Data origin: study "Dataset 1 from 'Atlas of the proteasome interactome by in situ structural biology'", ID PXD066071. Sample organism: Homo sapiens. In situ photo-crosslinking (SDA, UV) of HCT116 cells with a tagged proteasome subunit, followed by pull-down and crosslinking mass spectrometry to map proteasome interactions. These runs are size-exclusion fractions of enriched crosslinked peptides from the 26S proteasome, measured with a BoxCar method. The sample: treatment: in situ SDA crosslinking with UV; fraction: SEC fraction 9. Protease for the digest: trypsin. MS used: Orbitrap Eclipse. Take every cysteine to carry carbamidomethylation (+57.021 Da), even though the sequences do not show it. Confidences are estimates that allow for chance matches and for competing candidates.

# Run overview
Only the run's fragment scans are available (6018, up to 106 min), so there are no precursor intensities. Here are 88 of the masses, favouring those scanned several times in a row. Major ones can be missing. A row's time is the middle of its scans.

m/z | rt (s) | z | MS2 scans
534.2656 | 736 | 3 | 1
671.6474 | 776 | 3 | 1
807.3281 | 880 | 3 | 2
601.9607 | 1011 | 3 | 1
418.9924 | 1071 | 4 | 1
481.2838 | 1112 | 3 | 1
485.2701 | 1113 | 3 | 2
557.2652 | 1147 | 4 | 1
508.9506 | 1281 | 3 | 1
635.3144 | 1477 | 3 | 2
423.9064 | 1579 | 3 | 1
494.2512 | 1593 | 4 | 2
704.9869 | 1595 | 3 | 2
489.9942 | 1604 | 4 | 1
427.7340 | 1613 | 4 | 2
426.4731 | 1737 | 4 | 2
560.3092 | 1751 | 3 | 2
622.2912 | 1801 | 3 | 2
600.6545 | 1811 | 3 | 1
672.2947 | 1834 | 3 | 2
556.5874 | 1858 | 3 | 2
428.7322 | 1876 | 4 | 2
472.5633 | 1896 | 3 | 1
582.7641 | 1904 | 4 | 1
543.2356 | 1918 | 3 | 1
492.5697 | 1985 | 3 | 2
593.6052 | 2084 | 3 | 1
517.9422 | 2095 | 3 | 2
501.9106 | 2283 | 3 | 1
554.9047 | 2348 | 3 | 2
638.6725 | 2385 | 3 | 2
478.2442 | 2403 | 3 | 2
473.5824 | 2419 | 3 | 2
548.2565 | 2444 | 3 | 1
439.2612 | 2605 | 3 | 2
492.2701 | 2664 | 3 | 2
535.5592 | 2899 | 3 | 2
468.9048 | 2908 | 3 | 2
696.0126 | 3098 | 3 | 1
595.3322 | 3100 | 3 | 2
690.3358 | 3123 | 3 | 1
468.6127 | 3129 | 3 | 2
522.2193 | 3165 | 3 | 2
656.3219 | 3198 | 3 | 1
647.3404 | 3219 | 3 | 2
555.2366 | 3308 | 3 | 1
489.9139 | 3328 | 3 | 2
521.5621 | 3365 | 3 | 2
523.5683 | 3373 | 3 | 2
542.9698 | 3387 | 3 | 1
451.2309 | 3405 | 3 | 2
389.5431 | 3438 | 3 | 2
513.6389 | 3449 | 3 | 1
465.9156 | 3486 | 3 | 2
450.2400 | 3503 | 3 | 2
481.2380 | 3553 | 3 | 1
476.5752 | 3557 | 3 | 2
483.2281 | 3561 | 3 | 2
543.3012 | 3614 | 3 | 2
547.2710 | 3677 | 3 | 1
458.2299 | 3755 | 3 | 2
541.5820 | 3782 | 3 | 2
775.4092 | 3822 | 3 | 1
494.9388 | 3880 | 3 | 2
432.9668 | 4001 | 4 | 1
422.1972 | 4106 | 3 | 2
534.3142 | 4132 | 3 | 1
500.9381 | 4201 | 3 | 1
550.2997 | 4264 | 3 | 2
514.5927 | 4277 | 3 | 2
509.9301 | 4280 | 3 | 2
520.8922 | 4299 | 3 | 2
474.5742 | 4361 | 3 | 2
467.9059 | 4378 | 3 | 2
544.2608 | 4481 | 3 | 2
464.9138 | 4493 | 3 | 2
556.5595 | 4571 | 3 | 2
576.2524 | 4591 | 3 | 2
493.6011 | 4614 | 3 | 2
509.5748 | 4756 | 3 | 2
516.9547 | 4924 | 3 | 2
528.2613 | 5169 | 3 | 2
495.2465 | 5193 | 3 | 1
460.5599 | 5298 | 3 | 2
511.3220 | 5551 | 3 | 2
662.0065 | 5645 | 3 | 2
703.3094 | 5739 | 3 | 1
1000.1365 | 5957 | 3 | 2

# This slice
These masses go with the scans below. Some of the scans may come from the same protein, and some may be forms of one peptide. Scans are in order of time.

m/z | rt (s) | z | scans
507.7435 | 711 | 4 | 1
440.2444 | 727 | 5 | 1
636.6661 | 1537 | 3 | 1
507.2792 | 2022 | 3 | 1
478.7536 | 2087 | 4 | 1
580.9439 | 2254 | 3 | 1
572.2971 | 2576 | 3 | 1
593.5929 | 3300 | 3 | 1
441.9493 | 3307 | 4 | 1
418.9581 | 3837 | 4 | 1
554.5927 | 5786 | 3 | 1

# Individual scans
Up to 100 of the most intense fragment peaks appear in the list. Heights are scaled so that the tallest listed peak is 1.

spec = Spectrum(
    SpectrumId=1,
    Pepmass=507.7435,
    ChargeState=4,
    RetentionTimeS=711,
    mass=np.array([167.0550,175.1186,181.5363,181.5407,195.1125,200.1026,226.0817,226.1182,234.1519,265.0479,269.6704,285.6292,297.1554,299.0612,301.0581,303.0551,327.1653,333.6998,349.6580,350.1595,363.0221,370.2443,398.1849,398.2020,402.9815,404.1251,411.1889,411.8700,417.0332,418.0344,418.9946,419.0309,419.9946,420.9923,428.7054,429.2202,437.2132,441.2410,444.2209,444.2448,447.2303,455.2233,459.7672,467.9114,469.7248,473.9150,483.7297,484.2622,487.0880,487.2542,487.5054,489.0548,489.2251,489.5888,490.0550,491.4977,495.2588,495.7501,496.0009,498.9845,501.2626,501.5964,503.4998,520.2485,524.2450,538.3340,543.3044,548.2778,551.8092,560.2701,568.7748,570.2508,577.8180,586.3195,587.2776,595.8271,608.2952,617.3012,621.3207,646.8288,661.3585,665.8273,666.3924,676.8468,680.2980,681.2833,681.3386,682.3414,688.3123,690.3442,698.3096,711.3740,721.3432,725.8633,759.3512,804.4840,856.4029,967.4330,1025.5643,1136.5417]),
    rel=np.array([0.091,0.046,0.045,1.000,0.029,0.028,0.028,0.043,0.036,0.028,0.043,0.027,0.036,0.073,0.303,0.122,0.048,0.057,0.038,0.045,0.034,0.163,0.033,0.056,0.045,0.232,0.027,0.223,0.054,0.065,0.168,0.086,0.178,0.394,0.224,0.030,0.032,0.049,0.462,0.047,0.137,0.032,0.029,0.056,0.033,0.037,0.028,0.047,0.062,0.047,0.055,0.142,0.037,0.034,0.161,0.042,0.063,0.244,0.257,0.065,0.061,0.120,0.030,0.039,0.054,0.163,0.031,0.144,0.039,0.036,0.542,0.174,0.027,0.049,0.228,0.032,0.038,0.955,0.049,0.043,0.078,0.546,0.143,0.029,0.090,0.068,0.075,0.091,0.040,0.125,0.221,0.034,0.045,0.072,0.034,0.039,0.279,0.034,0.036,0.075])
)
Fragment ions: 175.12: y1 +R | 484.26: y4 +ATH | 621.32: y5 +H | 469.72: y8(2+) +DTT | 520.25: y9(2+) +T | 1136.54: y10 +P | 568.77: y10(2+) | 617.30: y11(2+) +P | 411.87: y11(3+) | 665.83: y12(2+) +P | 444.22: y12(3+) | 226.12: b2 +PQ | 327.17: b3 +T | 398.20: b4 +A | 455.22: b5 +G | 570.25: b6 +D | 698.31: b7 +Q | 608.30: y11-H2O(2+) | 721.34: y13-NH3(2+) | 437.21: b5-H2O | 680.30: b7-H2O | 681.28: b7-NH3 | 411.19: int PPTD
Proposed sequence: PQTAGDQPPPTDTTHATHR
Estimated confidence: 0.99
Could also be: n/a
Protein: DnaJ homolog subfamily B member 12 (DNAJB12, Q9NXW2)

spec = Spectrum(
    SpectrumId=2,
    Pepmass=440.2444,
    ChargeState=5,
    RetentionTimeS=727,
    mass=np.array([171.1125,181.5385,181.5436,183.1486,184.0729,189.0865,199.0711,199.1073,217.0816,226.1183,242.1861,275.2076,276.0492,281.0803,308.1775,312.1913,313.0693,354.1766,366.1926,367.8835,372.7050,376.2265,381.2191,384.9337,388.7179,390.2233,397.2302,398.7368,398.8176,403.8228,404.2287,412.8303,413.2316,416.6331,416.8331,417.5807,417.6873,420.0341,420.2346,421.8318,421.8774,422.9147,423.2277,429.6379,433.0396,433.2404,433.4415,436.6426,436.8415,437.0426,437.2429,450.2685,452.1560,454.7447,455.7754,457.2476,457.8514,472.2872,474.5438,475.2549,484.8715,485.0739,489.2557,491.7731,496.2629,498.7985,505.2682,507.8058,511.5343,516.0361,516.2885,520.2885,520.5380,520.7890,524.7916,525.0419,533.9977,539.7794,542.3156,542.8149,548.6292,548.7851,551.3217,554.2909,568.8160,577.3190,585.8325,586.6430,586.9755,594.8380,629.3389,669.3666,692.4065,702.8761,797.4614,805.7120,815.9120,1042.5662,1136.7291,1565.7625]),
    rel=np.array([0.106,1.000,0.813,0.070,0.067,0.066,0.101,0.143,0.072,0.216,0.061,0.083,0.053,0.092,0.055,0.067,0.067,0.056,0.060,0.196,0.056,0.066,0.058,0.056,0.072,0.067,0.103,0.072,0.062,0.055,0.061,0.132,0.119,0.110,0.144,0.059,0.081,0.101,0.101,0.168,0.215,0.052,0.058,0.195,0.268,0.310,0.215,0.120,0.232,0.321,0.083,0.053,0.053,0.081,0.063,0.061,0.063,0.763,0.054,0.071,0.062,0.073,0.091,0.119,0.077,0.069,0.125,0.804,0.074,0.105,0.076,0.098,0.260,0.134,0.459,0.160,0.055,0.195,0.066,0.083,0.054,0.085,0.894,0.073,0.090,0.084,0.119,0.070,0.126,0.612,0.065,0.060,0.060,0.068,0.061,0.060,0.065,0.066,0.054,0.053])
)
Fragment ions: 275.21: y2 +KK | 472.29: y8(2+) | 507.81: y9(2+) +A | 551.32: y10(2+) +S | 367.88: y10(3+) | 594.84: y11(2+) +S | 702.88: y13(2+) +SE | 554.29: y15(3+) +QQ | 586.64: y16(3+) +P | 629.34: y17(3+) +K | 420.03: y19(5+) +PI | 199.11: b2 +TP | 312.19: b3 +I | 397.23: b7(2+) | 505.27: b9(2+) +SE | 548.79: b10(2+) +S | 498.80: y9-H2O(2+) | 542.32: y10-H2O(2+) | 585.83: y11-H2O(2+) | 388.72: b7-NH3(2+) | 496.26: b9-H2O(2+) | 539.78: b10-H2O(2+) | 171.11: a2 | 436.64: precursor-H2O(5+) | 436.84: precursor-NH3(5+) | 354.18: int PQQ | 692.41: int PIKPQQ | 420.23: y19(5+) iso1 | 437.04: precursor-NH3(5+) iso1 | 437.24: precursor-NH3(5+) iso2 | 542.81: y10-H2O(2+) iso1 | 586.98: y16(3+) iso1
Proposed sequence: TPIKPQQSESSASRPTLNKK
Estimated confidence: 0.99
Could also be: n/a
Protein: HEAT repeat-containing protein 6 (HEATR6, Q6AI08)

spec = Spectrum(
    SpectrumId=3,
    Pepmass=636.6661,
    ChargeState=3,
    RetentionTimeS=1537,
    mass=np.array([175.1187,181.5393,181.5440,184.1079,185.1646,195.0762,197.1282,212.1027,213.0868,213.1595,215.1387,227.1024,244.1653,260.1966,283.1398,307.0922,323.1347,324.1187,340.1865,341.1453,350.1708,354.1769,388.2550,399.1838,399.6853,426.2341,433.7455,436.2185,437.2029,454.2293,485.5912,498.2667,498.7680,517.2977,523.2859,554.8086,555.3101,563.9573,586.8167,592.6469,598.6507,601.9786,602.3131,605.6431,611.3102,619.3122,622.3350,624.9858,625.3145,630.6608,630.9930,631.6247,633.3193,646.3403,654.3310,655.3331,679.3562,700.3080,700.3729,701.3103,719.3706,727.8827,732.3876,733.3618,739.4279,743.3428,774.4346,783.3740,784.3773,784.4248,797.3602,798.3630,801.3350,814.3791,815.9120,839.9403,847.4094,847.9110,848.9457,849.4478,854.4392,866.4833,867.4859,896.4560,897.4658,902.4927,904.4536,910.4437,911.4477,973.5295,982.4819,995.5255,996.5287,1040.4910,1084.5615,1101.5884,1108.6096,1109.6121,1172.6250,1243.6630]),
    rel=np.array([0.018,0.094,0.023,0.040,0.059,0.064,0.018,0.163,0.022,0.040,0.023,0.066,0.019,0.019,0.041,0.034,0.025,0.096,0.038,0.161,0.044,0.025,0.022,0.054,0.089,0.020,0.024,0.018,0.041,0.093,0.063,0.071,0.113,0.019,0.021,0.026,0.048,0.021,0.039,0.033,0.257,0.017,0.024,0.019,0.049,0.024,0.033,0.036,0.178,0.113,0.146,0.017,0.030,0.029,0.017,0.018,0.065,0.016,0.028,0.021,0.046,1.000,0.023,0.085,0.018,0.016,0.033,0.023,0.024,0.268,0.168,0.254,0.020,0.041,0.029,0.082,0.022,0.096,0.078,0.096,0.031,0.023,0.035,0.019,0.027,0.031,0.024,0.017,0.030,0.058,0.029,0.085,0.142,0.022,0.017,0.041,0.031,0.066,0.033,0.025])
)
Fragment ions: 260.20: y2 +LK | 388.26: y3 +Q | 517.30: y4 +E | 646.34: y5 +E | 774.43: y6 +K | 902.49: y7 +Q | 973.53: y8 +A | 1101.59: y9 +Q | 1172.63: y10 +A | 586.82: y10(2+) | 1243.66: y11 +A | 622.34: y11(2+) | 679.36: y12(2+) +N | 727.88: y13(2+) +P | 784.42: y14(2+) +L | 523.29: y14(3+) | 848.95: y15(2+) +E | 897.47: y16(2+) +P | 598.65: y16(3+) | 212.10: b2 +NP | 341.15: b3 +E | 454.23: b4 +L | 1084.56: y9-NH3 | 719.37: y13-NH3(2+) | 839.94: y15-H2O(2+) | 195.08: b2-NH3 | 323.13: b3-H2O | 324.12: b3-NH3 | 436.22: b4-H2O | 437.20: b4-NH3 | 184.11: a2 | 426.23: a4 | 630.66: precursor-H2O(3+) | 630.99: precursor-NH3(3+) | 227.10: int PE | 283.14: int PNA | 340.19: int PEL | 354.18: int PNAA | 849.45: y15(2+) iso1
Proposed sequence: NPELPNAAQAQKEEQLK
Estimated confidence: 0.99
Could also be: n/a
Protein: SWI/SNF-related matrix-associated actin-dependent regulator of chromatin subfamily A member 5 (SMARCA5, O60264)
Probably co-isolated: VLSRPNAQELPSM[Oxidation]YQR [z=3] - 175.12: y1 | 213.16: b2 | 700.31: y5 | 797.36: y6 | 866.48: b8 | 910.44: y7 | 995.53: b9 | 1108.61: b10

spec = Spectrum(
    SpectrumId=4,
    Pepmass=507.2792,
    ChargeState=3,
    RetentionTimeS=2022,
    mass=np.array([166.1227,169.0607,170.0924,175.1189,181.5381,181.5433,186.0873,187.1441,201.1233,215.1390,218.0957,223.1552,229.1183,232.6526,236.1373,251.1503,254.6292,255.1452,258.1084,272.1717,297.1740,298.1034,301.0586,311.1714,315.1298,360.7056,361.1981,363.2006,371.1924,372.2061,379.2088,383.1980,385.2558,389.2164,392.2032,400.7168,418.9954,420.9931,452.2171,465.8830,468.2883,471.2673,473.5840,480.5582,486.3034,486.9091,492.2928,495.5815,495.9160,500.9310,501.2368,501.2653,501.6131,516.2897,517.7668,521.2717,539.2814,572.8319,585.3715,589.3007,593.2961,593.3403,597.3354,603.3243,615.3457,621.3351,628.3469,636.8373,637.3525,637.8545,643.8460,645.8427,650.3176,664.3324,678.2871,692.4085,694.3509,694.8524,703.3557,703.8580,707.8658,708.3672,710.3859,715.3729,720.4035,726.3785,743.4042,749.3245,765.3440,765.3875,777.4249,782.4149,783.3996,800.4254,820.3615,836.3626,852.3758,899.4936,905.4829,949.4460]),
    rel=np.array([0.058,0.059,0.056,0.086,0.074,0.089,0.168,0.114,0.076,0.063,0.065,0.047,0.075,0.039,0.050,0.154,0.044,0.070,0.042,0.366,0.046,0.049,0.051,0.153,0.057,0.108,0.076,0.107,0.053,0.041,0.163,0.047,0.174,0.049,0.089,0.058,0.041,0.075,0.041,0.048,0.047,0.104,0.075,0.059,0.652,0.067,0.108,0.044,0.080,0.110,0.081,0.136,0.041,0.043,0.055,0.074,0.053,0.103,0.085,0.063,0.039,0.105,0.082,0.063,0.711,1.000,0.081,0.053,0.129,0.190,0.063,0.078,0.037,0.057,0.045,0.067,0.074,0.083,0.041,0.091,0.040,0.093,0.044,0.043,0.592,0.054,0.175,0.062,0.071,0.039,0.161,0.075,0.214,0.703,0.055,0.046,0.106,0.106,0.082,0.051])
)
Fragment ions: 175.12: y1 +R | 272.17: y2 +P | 385.26: y3 +L | 486.30: y4 +T | 615.35: y5 +E | 743.40: y6 +Q | 372.21: y6(2+) | 800.43: y7 +G | 400.72: y7(2+) | 899.49: y8 +V | 251.15: b2 +HL | 379.21: b3 +Q | 254.63: b4(2+) +E | 621.34: b5 +L | 311.17: b5(2+) | 720.40: b6 +V | 360.71: b6(2+) | 777.42: b7 +G | 389.22: b7(2+) | 905.48: b8 +Q | 517.77: b9(2+) +E | 255.15: y2-NH3 | 468.29: y4-H2O | 597.34: y5-H2O | 726.38: y6-NH3 | 363.20: y6-H2O(2+) | 782.41: y7-H2O | 783.40: y7-NH3 | 392.20: y7-NH3(2+) | 361.20: b3-H2O | 603.32: b5-H2O | 223.16: a2 | 593.34: a5 | 692.41: a6 | 186.09: int GQ | 187.14: int TL-CO | 215.14: int TL | 258.11: int QE | 315.13: int GQE | 371.19: int LQE
Proposed sequence: HLQELVGQETLPR
Estimated confidence: 0.99
Could also be: n/a
Protein: Negative elongation factor B (NELFB, Q8WX92)

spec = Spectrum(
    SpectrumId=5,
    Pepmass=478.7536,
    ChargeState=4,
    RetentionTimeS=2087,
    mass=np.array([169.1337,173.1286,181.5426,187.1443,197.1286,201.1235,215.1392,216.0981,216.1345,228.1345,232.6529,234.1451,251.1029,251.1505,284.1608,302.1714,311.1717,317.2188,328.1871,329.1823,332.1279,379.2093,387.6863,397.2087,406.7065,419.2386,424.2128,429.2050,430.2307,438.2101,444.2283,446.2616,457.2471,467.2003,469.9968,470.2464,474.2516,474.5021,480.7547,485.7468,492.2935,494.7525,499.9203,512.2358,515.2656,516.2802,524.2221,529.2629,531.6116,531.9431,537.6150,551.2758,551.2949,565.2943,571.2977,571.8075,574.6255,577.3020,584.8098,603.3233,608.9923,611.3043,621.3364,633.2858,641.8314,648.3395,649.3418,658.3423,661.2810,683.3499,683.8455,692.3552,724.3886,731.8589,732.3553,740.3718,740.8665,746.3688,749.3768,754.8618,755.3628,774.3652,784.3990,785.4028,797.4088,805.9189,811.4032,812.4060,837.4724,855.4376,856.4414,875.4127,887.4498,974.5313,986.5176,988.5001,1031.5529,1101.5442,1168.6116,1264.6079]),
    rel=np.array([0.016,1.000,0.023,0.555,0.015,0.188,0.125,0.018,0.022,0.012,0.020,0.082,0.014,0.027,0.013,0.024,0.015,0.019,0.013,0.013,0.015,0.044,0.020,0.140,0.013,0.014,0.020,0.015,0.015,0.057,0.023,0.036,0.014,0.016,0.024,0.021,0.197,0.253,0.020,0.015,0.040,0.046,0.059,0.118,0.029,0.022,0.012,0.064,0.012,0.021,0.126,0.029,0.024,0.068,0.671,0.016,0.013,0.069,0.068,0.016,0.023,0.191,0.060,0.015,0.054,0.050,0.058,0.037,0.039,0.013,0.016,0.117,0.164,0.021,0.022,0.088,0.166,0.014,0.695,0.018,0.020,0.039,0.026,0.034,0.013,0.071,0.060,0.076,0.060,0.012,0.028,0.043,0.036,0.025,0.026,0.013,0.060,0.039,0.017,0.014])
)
Fragment ions: 234.15: y2 +SK | 397.21: y3 +Y | 512.24: y4 +D | 611.30: y5 +V | 724.39: y6 +L | 837.47: y7 +I | 419.24: y7(2+) | 974.53: y8 +H | 1031.55: y9 +G | 516.28: y9(2+) | 1168.61: y10 +H | 584.81: y10(2+) | 641.83: y11(2+) +N | 692.36: y12(2+) +T | 749.38: y13(2+) +N | 499.92: y13(3+) | 805.92: y14(2+) +L | 537.62: y14(3+) | 856.44: y15(2+) +T | 571.30: y15(3+) | 608.99: y16(3+) +L | 201.12: b2 +SL | 302.17: b3 +T | 216.13: y2-H2O | 683.35: y12-H2O(2+) | 683.85: y12-NH3(2+) | 740.37: y13-H2O(2+) | 740.87: y13-NH3(2+) | 797.41: y14-NH3(2+) | 284.16: b3-H2O | 529.26: b10-H2O(2+) | 173.13: a2 | 474.25: precursor-H2O(4+) | 474.50: precursor-NH3(4+) | 187.14: int LT-CO | 197.13: int LT-H2O | 215.14: int LT | 216.10: int NT | 228.13: int LN | 251.10: int YS | 251.15: int HI | 311.17: int TLN-H2O | 328.19: int LVD | 329.18: int TLN | 430.23: int TLNT | 467.20: int NTNH
Proposed sequence: SLTLNTNHGHILVDYSK
Estimated confidence: 0.99
Could also be: n/a
Protein: Glucose-6-phosphate isomerase (GPI, P06744)

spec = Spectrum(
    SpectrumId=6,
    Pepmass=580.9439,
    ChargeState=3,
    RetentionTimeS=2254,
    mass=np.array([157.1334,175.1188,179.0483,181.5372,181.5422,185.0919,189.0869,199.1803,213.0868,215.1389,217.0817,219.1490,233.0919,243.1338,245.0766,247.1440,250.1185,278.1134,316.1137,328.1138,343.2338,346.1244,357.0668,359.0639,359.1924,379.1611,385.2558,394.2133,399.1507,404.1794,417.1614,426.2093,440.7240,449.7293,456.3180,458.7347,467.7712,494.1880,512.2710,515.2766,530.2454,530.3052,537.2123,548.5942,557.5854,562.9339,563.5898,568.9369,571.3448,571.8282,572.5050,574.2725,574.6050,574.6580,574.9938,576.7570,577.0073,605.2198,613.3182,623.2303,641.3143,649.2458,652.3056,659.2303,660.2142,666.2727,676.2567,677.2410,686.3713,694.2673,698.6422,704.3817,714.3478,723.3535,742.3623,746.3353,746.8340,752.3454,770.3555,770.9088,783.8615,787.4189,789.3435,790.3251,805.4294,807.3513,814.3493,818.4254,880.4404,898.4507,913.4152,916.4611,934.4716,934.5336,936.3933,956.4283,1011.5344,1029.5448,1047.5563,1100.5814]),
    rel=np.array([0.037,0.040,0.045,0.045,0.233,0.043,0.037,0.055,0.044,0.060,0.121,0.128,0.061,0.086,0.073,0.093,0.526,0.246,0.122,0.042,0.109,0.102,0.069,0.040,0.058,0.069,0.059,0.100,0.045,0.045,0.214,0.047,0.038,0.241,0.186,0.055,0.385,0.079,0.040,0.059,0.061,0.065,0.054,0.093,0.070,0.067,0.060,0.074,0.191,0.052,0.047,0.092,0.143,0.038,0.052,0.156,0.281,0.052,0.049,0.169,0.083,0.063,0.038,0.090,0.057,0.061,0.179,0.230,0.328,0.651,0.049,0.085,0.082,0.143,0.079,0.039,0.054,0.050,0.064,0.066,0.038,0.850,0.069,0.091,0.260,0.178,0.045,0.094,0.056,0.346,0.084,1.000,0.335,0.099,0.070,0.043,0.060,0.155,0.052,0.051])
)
Fragment ions: 704.38: y6 | 805.43: y7 +T | 934.47: y8 +E | 1047.56: y9 +I | 278.11: b2 +NY | 379.16: b3 +T | 494.19: b4 +D | 623.23: b5 +E | 694.27: b6 +A | 807.35: b7 +I | 936.39: b8 +E | 343.23: y3-H2O | 456.32: y4-H2O | 571.34: y5-H2O | 686.37: y6-H2O | 787.42: y7-H2O | 394.21: y7-H2O(2+) | 916.46: y8-H2O | 458.73: y8-H2O(2+) | 1029.54: y9-H2O | 515.28: y9-H2O(2+) | 1100.58: y10-H2O | 723.35: y13-H2O(2+) | 605.22: b5-H2O | 676.26: b6-H2O | 677.24: b6-NH3 | 789.34: b7-H2O | 790.33: b7-NH3 | 250.12: a2 | 666.27: a6 | 189.09: int TD-CO | 215.14: int LT | 217.08: int TD | 243.13: int IE | 245.08: int DE | 316.11: int DEA | 328.11: int TDE-H2O | 346.12: int TDE | 417.16: int TDEA
Proposed sequence: NYTDEAIETDDLTIK
Estimated confidence: 0.99
Could also be: n/a
Protein: Proteasome subunit alpha type-7 (PSMA7, O14818)

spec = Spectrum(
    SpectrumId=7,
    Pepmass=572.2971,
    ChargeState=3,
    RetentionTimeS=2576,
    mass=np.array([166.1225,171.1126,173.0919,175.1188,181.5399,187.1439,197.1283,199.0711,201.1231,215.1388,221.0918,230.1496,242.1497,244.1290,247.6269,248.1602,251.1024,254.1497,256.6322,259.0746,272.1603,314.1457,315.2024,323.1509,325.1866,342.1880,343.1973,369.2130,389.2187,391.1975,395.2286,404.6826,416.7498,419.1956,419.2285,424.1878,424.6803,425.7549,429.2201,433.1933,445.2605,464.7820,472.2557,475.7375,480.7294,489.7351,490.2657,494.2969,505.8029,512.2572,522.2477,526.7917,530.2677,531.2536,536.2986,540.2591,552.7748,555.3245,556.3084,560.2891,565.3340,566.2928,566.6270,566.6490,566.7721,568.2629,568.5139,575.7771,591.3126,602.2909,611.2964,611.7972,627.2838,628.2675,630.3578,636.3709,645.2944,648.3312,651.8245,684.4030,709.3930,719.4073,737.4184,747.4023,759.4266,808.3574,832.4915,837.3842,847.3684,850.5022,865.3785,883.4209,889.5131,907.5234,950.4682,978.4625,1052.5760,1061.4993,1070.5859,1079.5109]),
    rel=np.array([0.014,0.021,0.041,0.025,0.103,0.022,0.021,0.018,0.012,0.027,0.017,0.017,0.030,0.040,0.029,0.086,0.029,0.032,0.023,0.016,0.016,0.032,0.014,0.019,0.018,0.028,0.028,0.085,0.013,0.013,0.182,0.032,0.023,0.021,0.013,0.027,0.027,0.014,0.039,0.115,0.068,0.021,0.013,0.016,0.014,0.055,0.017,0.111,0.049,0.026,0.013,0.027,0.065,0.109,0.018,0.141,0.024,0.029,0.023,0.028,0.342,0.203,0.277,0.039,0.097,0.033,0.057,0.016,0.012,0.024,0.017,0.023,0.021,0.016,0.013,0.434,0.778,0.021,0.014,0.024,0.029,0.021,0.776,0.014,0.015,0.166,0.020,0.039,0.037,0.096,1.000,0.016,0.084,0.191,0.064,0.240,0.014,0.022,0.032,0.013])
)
Fragment ions: 248.16: y2 +TK | 395.23: y3 +F | 494.30: y4 +V | 565.33: y5 +A | 636.37: y6 +A | 737.42: y7 +T | 369.21: y7(2+) | 850.50: y8 +L | 425.75: y8(2+) | 907.52: y9 +G | 1070.59: y10 +Y | 342.19: b3 +RAN | 429.22: b4 +S | 530.27: b5 +T | 645.29: b6 +D | 323.15: b6(2+) | 808.36: b7 +Y | 404.68: b7(2+) | 865.38: b8 +G | 433.19: b8(2+) | 978.46: b9 +L | 489.74: b9(2+) | 1079.51: b10 +T | 540.26: b10(2+) | 575.78: b11(2+) +A | 611.30: b12(2+) +A | 230.15: y2-H2O | 719.41: y7-H2O | 832.49: y8-H2O | 416.75: y8-H2O(2+) | 889.51: y9-H2O | 445.26: y9-H2O(2+) | 1052.58: y10-H2O | 526.79: y10-H2O(2+) | 512.26: b5-H2O | 256.63: b5-H2O(2+) | 627.28: b6-H2O | 628.27: b6-NH3 | 314.15: b6-H2O(2+) | 847.37: b8-H2O | 424.19: b8-H2O(2+) | 424.68: b8-NH3(2+) | 480.73: b9-H2O(2+) | 1061.50: b10-H2O | 531.25: b10-H2O(2+) | 566.77: b11-H2O(2+) | 602.29: b12-H2O(2+) | 651.82: b13-H2O(2+) | 837.38: a8 | 950.47: a9 | 566.29: precursor-H2O(3+) | 171.11: int GL | 173.09: int TA | 187.14: int LT-CO | 197.13: int LT-H2O | 215.14: int LT | 221.09: int YG | 242.15: int AAV | 244.13: int TAA | 254.15: int GLT-H2O | 272.16: int GLT | 343.20: int GLTA | 389.22: int AAVF | 419.23: int AVFT | 566.63: precursor-H2O(3+) iso1 | 611.80: b12(2+) iso1
Proposed sequence: RANSTDYGLTAAVFTK
Estimated confidence: 0.99
Could also be: n/a
Protein: Retinaldehyde dehydrogenase 3 (ALDH1A3, P47895)

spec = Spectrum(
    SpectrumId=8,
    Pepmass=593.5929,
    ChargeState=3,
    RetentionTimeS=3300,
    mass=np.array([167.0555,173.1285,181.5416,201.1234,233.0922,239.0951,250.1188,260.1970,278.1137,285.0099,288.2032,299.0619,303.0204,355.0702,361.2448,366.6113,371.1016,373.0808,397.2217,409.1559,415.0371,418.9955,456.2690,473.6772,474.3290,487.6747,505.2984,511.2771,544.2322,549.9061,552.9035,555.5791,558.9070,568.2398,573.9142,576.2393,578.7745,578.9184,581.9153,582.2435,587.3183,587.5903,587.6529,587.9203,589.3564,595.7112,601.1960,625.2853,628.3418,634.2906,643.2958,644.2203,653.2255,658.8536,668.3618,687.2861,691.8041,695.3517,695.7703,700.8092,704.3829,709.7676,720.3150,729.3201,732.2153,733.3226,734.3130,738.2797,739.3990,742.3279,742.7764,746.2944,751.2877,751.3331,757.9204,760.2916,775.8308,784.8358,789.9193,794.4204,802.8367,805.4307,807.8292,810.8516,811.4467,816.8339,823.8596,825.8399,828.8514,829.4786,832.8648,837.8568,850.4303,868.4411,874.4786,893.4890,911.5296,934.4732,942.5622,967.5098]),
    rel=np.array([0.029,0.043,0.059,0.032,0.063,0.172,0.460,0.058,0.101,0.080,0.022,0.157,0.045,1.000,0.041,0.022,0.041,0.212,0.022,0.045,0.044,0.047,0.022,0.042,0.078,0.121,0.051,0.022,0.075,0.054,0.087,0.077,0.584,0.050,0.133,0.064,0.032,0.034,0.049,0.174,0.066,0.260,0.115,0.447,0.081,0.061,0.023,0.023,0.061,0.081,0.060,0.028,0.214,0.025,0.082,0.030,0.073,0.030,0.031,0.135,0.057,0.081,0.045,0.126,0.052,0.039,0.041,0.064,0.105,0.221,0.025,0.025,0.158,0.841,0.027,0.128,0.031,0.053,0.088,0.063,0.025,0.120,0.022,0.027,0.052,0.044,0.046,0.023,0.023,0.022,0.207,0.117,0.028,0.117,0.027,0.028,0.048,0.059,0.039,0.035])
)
Compared with scan 6, this peptide measures about 37.95 Da heavier. The peaks in common include that scan's b2, y6, y7 and y8. Moved by the same mass: that scan's b6 to 732.22.
Fragment ions: 260.20: y2 +IK | 361.24: y3 +T | 474.33: y4 +L | 589.36: y5 +D | 704.38: y6 +D | 805.43: y7 +T | 934.47: y8 +E | 643.30: y11(2+) +E[Cation:Ca]AI | 700.81: y12(2+) +D | 751.33: y13(2+) +T | 832.86: y14(2+) +Y | 555.58: y14(3+) | 278.11: b2 +NY | 732.22: b6 | 634.29: y11-H2O(2+) | 691.80: y12-H2O(2+) | 742.33: y13-H2O(2+) | 823.86: y14-H2O(2+) | 250.12: a2 | 587.59: precursor-H2O(3+) | 587.92: precursor-NH3(3+)
Proposed sequence: NYTDEAIETDDLTIK, carrying a calcium ion in place of two protons (+37.947 Da) at an undetermined site
Estimated confidence: 0.90
Could also be: n/a
Protein: Proteasome subunit alpha type-7 (PSMA7, O14818)

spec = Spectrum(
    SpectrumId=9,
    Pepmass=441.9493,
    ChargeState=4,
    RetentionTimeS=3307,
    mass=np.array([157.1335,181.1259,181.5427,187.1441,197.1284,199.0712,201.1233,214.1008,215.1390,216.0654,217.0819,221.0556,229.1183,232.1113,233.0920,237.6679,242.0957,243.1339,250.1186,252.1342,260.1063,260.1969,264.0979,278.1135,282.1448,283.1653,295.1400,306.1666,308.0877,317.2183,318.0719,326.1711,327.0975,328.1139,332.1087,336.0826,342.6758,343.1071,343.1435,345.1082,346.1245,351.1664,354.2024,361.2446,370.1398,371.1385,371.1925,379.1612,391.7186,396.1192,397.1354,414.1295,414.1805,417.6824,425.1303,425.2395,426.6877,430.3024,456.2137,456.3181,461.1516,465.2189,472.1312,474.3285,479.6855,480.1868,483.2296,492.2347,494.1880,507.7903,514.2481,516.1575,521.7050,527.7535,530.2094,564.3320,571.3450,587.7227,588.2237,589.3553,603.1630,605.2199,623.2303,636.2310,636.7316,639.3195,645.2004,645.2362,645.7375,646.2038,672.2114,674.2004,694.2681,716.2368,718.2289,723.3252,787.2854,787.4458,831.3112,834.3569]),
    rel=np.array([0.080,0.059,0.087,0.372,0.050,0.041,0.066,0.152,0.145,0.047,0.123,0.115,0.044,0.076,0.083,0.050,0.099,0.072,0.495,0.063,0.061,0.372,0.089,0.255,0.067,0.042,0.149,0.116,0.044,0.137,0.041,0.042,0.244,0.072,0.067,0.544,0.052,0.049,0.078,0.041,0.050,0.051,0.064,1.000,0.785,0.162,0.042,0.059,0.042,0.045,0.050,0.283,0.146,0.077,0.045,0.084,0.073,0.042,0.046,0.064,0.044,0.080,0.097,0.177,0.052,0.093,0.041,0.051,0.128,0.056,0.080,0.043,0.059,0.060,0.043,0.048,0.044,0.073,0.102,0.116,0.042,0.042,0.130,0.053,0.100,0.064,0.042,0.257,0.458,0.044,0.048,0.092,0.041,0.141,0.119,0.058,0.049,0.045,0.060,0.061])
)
Compared with scan 6, the neutral mass is about 23.96 Da heavier. The peaks in common include that scan's b2, b3 and b4. Shifted by that mass: scan 6's b6 to 718.23, b7 to 831.31.
Fragment ions: 260.20: y2 +IK | 361.24: y3 +T | 181.13: y3(2+) | 474.33: y4 +L | 237.67: y4(2+) | 589.36: y5 +D | 278.11: b2 +NY | 379.16: b3 +T | 494.19: b4 +D | 718.23: b6 +E[Cation:Al]A | 831.31: b7 +I | 456.32: y4-H2O | 571.35: y5-H2O | 260.11: b2-H2O | 250.12: a2 | 351.17: a3 | 328.11: int ETD-H2O | 332.11: int TDD | 346.12: int ETD | 461.15: int ETDD
Proposed sequence: NYTDEAIETDDLTIK and an aluminium ion in place of three protons (+23.958 Da), position not fixed by the fragments
Estimated confidence: 0.90
Could also be: n/a
Protein: Proteasome subunit alpha type-7 (PSMA7, O14818)

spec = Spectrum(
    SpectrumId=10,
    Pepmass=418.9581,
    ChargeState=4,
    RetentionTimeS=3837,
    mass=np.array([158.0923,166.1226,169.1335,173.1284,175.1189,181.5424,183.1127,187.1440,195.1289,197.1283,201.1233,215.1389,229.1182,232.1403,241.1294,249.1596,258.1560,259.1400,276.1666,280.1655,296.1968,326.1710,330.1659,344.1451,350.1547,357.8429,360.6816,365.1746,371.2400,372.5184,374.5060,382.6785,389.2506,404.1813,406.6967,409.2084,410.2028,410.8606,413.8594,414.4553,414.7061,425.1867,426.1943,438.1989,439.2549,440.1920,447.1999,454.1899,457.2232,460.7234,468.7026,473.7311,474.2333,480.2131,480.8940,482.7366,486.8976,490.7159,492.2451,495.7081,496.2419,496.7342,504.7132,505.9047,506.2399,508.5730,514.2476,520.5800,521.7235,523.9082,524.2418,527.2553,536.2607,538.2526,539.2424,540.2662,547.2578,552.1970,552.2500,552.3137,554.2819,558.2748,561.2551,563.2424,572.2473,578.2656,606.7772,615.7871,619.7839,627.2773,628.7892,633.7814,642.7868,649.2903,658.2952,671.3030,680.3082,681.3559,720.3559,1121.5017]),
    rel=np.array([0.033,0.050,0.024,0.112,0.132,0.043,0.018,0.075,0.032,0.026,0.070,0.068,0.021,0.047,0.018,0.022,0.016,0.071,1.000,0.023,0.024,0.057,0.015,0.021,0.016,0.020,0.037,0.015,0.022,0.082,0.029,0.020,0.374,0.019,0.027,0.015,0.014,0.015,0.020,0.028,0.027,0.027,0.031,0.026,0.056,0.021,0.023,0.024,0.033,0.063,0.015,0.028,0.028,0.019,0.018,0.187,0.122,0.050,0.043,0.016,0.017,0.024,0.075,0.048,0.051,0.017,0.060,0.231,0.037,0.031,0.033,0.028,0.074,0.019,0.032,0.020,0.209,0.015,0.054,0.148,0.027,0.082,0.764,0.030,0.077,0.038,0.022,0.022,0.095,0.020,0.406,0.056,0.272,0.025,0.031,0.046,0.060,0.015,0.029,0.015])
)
Fragment ions: 175.12: y1 +R | 276.17: y2 +T | 389.25: y3 +I | 195.13: y3(2+) | 552.31: y4 +Y | 615.79: y10(2+) | 680.31: y11(2+) +E | 215.14: b2 +LT | 558.27: b5 +VED | 1121.50: b10 | 158.09: y1-NH3 | 258.16: y2-H2O | 259.14: y2-NH3 | 371.24: y3-H2O | 606.78: y10-H2O(2+) | 671.30: y11-H2O(2+) | 197.13: b2-H2O | 296.20: b3-H2O | 540.27: b5-H2O | 187.14: a2 | 414.46: precursor-H2O(4+) | 414.71: precursor-NH3(4+) | 330.17: int TVE | 344.15: int VED
Proposed sequence: LTVEDPVTVEYITR plus a calcium ion in place of two protons (+37.947 Da), site not determined
Estimated confidence: 0.90
Could also be: n/a
Protein: Proteasome subunit alpha type-7 (PSMA7, O14818) (or a close relative)

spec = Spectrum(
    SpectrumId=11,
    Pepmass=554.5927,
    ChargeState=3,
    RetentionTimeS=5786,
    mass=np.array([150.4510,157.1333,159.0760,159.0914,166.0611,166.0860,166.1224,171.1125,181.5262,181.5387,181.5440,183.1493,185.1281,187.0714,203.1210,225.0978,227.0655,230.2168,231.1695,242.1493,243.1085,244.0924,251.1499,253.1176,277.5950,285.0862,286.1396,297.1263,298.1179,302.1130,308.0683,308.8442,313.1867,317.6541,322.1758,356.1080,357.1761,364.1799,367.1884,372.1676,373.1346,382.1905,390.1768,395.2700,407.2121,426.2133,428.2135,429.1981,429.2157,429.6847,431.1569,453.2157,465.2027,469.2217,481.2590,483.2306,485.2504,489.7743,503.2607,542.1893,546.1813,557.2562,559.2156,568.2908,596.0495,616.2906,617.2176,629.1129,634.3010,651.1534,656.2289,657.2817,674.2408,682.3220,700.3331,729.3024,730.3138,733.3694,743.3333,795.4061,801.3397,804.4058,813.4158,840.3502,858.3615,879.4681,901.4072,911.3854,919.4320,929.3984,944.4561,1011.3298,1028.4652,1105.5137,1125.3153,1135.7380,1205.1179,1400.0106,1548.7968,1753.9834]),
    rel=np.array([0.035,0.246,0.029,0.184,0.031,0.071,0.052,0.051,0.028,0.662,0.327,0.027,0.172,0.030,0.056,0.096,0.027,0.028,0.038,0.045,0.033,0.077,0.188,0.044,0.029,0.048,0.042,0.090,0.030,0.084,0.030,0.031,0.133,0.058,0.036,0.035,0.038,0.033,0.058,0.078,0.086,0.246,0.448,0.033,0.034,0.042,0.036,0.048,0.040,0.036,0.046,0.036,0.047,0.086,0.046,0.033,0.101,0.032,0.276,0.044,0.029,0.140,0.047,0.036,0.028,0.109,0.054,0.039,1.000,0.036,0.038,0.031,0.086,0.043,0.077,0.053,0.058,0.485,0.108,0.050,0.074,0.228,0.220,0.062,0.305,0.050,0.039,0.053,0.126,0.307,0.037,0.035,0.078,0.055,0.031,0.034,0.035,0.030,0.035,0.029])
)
Fragment ions: 166.09: y1 +F | 253.12: y2 +S | 390.18: y3 +H | 503.26: y4 +L | 634.30: y5 +M | 317.65: y5(2+) | 733.37: y6 +V | 367.19: y6(2+) | 804.41: y7 +A | 919.43: y8 +D | 1105.51: y9 +W | 185.13: b2 +AL | 313.19: b3 +Q | 428.21: b4 +D | 557.26: b5 +E | 743.33: b6 +W | 858.36: b7 +D | 929.40: b8 +A | 1028.47: b9 +V | 372.17: y3-H2O | 485.25: y4-H2O | 616.29: y5-H2O | 730.31: y12-H2O(2+) | 840.35: b7-H2O | 911.39: b8-H2O | 157.13: a2 | 901.41: a8 | 159.08: int DA-CO | 171.11: int AV | 187.07: int DA | 225.10: int HS | 242.15: int LQ | 244.09: int QD | 251.15: int LH | 286.14: int DAV | 302.11: int WD | 357.18: int LQD | 373.13: int QDE | 382.19: int MLH | 431.16: int DEW | 469.22: int MLHS | 481.26: int VMLH | 546.18: int DEWD | 559.22: int QDEW | 159.09: immonium W
Proposed sequence: ALQDEWDAVMLHSF
Estimated confidence: 0.99
Could also be: n/a
Protein: Pre-mRNA-processing factor 19 (PRPF19, Q9UMS4)

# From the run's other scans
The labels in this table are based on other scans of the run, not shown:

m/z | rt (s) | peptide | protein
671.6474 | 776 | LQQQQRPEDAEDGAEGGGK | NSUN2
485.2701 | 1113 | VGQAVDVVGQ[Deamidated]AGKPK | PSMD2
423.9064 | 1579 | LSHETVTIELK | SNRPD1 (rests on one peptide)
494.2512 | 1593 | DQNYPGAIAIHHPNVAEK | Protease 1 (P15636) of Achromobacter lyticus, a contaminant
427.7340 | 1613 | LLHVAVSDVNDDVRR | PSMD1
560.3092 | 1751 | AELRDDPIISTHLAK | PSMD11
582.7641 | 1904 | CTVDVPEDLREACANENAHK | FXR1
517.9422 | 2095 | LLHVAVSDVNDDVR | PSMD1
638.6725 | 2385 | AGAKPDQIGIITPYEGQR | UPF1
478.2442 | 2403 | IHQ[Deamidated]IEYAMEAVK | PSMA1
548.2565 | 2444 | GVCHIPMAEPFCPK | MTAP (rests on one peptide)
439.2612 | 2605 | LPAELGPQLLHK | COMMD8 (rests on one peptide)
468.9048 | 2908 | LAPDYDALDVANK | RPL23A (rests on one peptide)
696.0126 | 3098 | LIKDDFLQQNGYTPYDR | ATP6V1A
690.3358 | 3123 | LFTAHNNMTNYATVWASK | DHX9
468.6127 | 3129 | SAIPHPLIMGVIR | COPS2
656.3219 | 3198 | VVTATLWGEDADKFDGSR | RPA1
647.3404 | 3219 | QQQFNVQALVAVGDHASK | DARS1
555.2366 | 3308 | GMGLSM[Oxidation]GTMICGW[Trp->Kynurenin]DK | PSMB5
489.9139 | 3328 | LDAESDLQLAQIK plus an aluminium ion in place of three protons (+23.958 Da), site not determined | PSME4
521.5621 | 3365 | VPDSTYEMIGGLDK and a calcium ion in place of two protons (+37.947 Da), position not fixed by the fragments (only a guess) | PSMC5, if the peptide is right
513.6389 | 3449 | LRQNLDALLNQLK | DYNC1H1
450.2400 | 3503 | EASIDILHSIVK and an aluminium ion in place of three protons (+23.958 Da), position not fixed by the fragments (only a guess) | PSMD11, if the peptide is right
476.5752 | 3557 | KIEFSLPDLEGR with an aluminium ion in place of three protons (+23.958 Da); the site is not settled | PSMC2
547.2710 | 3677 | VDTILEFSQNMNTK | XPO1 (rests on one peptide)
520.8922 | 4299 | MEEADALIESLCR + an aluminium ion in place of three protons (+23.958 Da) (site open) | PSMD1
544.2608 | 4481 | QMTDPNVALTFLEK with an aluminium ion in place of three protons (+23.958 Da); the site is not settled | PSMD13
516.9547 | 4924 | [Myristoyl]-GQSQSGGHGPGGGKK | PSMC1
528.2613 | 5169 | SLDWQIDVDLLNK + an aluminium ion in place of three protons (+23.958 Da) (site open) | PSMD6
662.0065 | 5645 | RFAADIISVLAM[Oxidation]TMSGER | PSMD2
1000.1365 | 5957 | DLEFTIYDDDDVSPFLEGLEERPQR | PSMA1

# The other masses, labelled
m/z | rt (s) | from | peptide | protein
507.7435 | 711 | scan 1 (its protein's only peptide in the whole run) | PQTAGDQPPPTDTTHATHR | DNAJB12 (rests on one peptide)
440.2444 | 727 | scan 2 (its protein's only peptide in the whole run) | TPIKPQQSESSASRPTLNKK | HEATR6 (rests on one peptide)
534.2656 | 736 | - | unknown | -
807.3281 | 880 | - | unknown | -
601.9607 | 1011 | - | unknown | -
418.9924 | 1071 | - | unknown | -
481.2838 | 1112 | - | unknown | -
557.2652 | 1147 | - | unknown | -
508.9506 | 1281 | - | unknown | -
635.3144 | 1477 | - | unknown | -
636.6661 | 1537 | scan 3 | NPELPNAAQAQKEEQLK | SMARCA5
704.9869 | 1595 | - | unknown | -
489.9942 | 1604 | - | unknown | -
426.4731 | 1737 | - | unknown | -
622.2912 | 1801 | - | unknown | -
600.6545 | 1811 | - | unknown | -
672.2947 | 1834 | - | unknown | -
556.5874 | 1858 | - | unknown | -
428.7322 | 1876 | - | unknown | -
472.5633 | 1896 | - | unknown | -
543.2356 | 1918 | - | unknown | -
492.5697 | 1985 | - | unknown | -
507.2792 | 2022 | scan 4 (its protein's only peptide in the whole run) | HLQELVGQETLPR | NELFB (rests on one peptide)
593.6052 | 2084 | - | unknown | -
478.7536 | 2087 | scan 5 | SLTLNTNHGHILVDYSK | GPI
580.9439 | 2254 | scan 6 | NYTDEAIETDDLTIK | PSMA7
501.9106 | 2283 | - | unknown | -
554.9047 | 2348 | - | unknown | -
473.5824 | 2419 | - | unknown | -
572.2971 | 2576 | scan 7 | RANSTDYGLTAAVFTK | ALDH1A3
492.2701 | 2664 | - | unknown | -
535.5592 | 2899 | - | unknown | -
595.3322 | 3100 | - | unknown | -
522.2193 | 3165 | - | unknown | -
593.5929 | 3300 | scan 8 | NYTDEAIETDDLTIK + a calcium ion in place of two protons (+37.947 Da) (site open) | PSMA7
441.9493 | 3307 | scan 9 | NYTDEAIETDDLTIK, carrying an aluminium ion in place of three protons (+23.958 Da) at an undetermined site | PSMA7
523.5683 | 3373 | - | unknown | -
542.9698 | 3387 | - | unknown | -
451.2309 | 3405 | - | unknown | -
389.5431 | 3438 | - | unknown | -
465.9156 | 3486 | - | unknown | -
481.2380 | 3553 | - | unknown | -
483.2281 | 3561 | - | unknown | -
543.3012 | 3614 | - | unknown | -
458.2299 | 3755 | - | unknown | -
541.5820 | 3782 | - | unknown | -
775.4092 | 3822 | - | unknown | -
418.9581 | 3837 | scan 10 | LTVEDPVTVEYITR with a calcium ion in place of two protons (+37.947 Da); the site is not settled | PSMA7 (or a close relative)
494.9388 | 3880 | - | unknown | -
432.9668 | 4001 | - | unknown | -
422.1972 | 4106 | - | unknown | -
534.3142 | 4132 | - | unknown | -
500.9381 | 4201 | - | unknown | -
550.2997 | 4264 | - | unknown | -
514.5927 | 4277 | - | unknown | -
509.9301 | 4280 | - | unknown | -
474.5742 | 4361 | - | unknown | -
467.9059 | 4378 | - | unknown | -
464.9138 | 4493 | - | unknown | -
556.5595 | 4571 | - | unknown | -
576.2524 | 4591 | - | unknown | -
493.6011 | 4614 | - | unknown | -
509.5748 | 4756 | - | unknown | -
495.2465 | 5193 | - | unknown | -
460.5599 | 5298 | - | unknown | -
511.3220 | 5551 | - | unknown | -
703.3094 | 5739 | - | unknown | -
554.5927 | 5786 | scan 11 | ALQDEWDAVMLHSF | PRPF19

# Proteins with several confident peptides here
- Scans 6, 8, 9 and 10: 2 peptides of Proteasome subunit alpha type-7 (PSMA7, O14818). These scans cover residues 96-109 and 175-189 of its 248 residues. 1 of the peptides could also come from a close relative.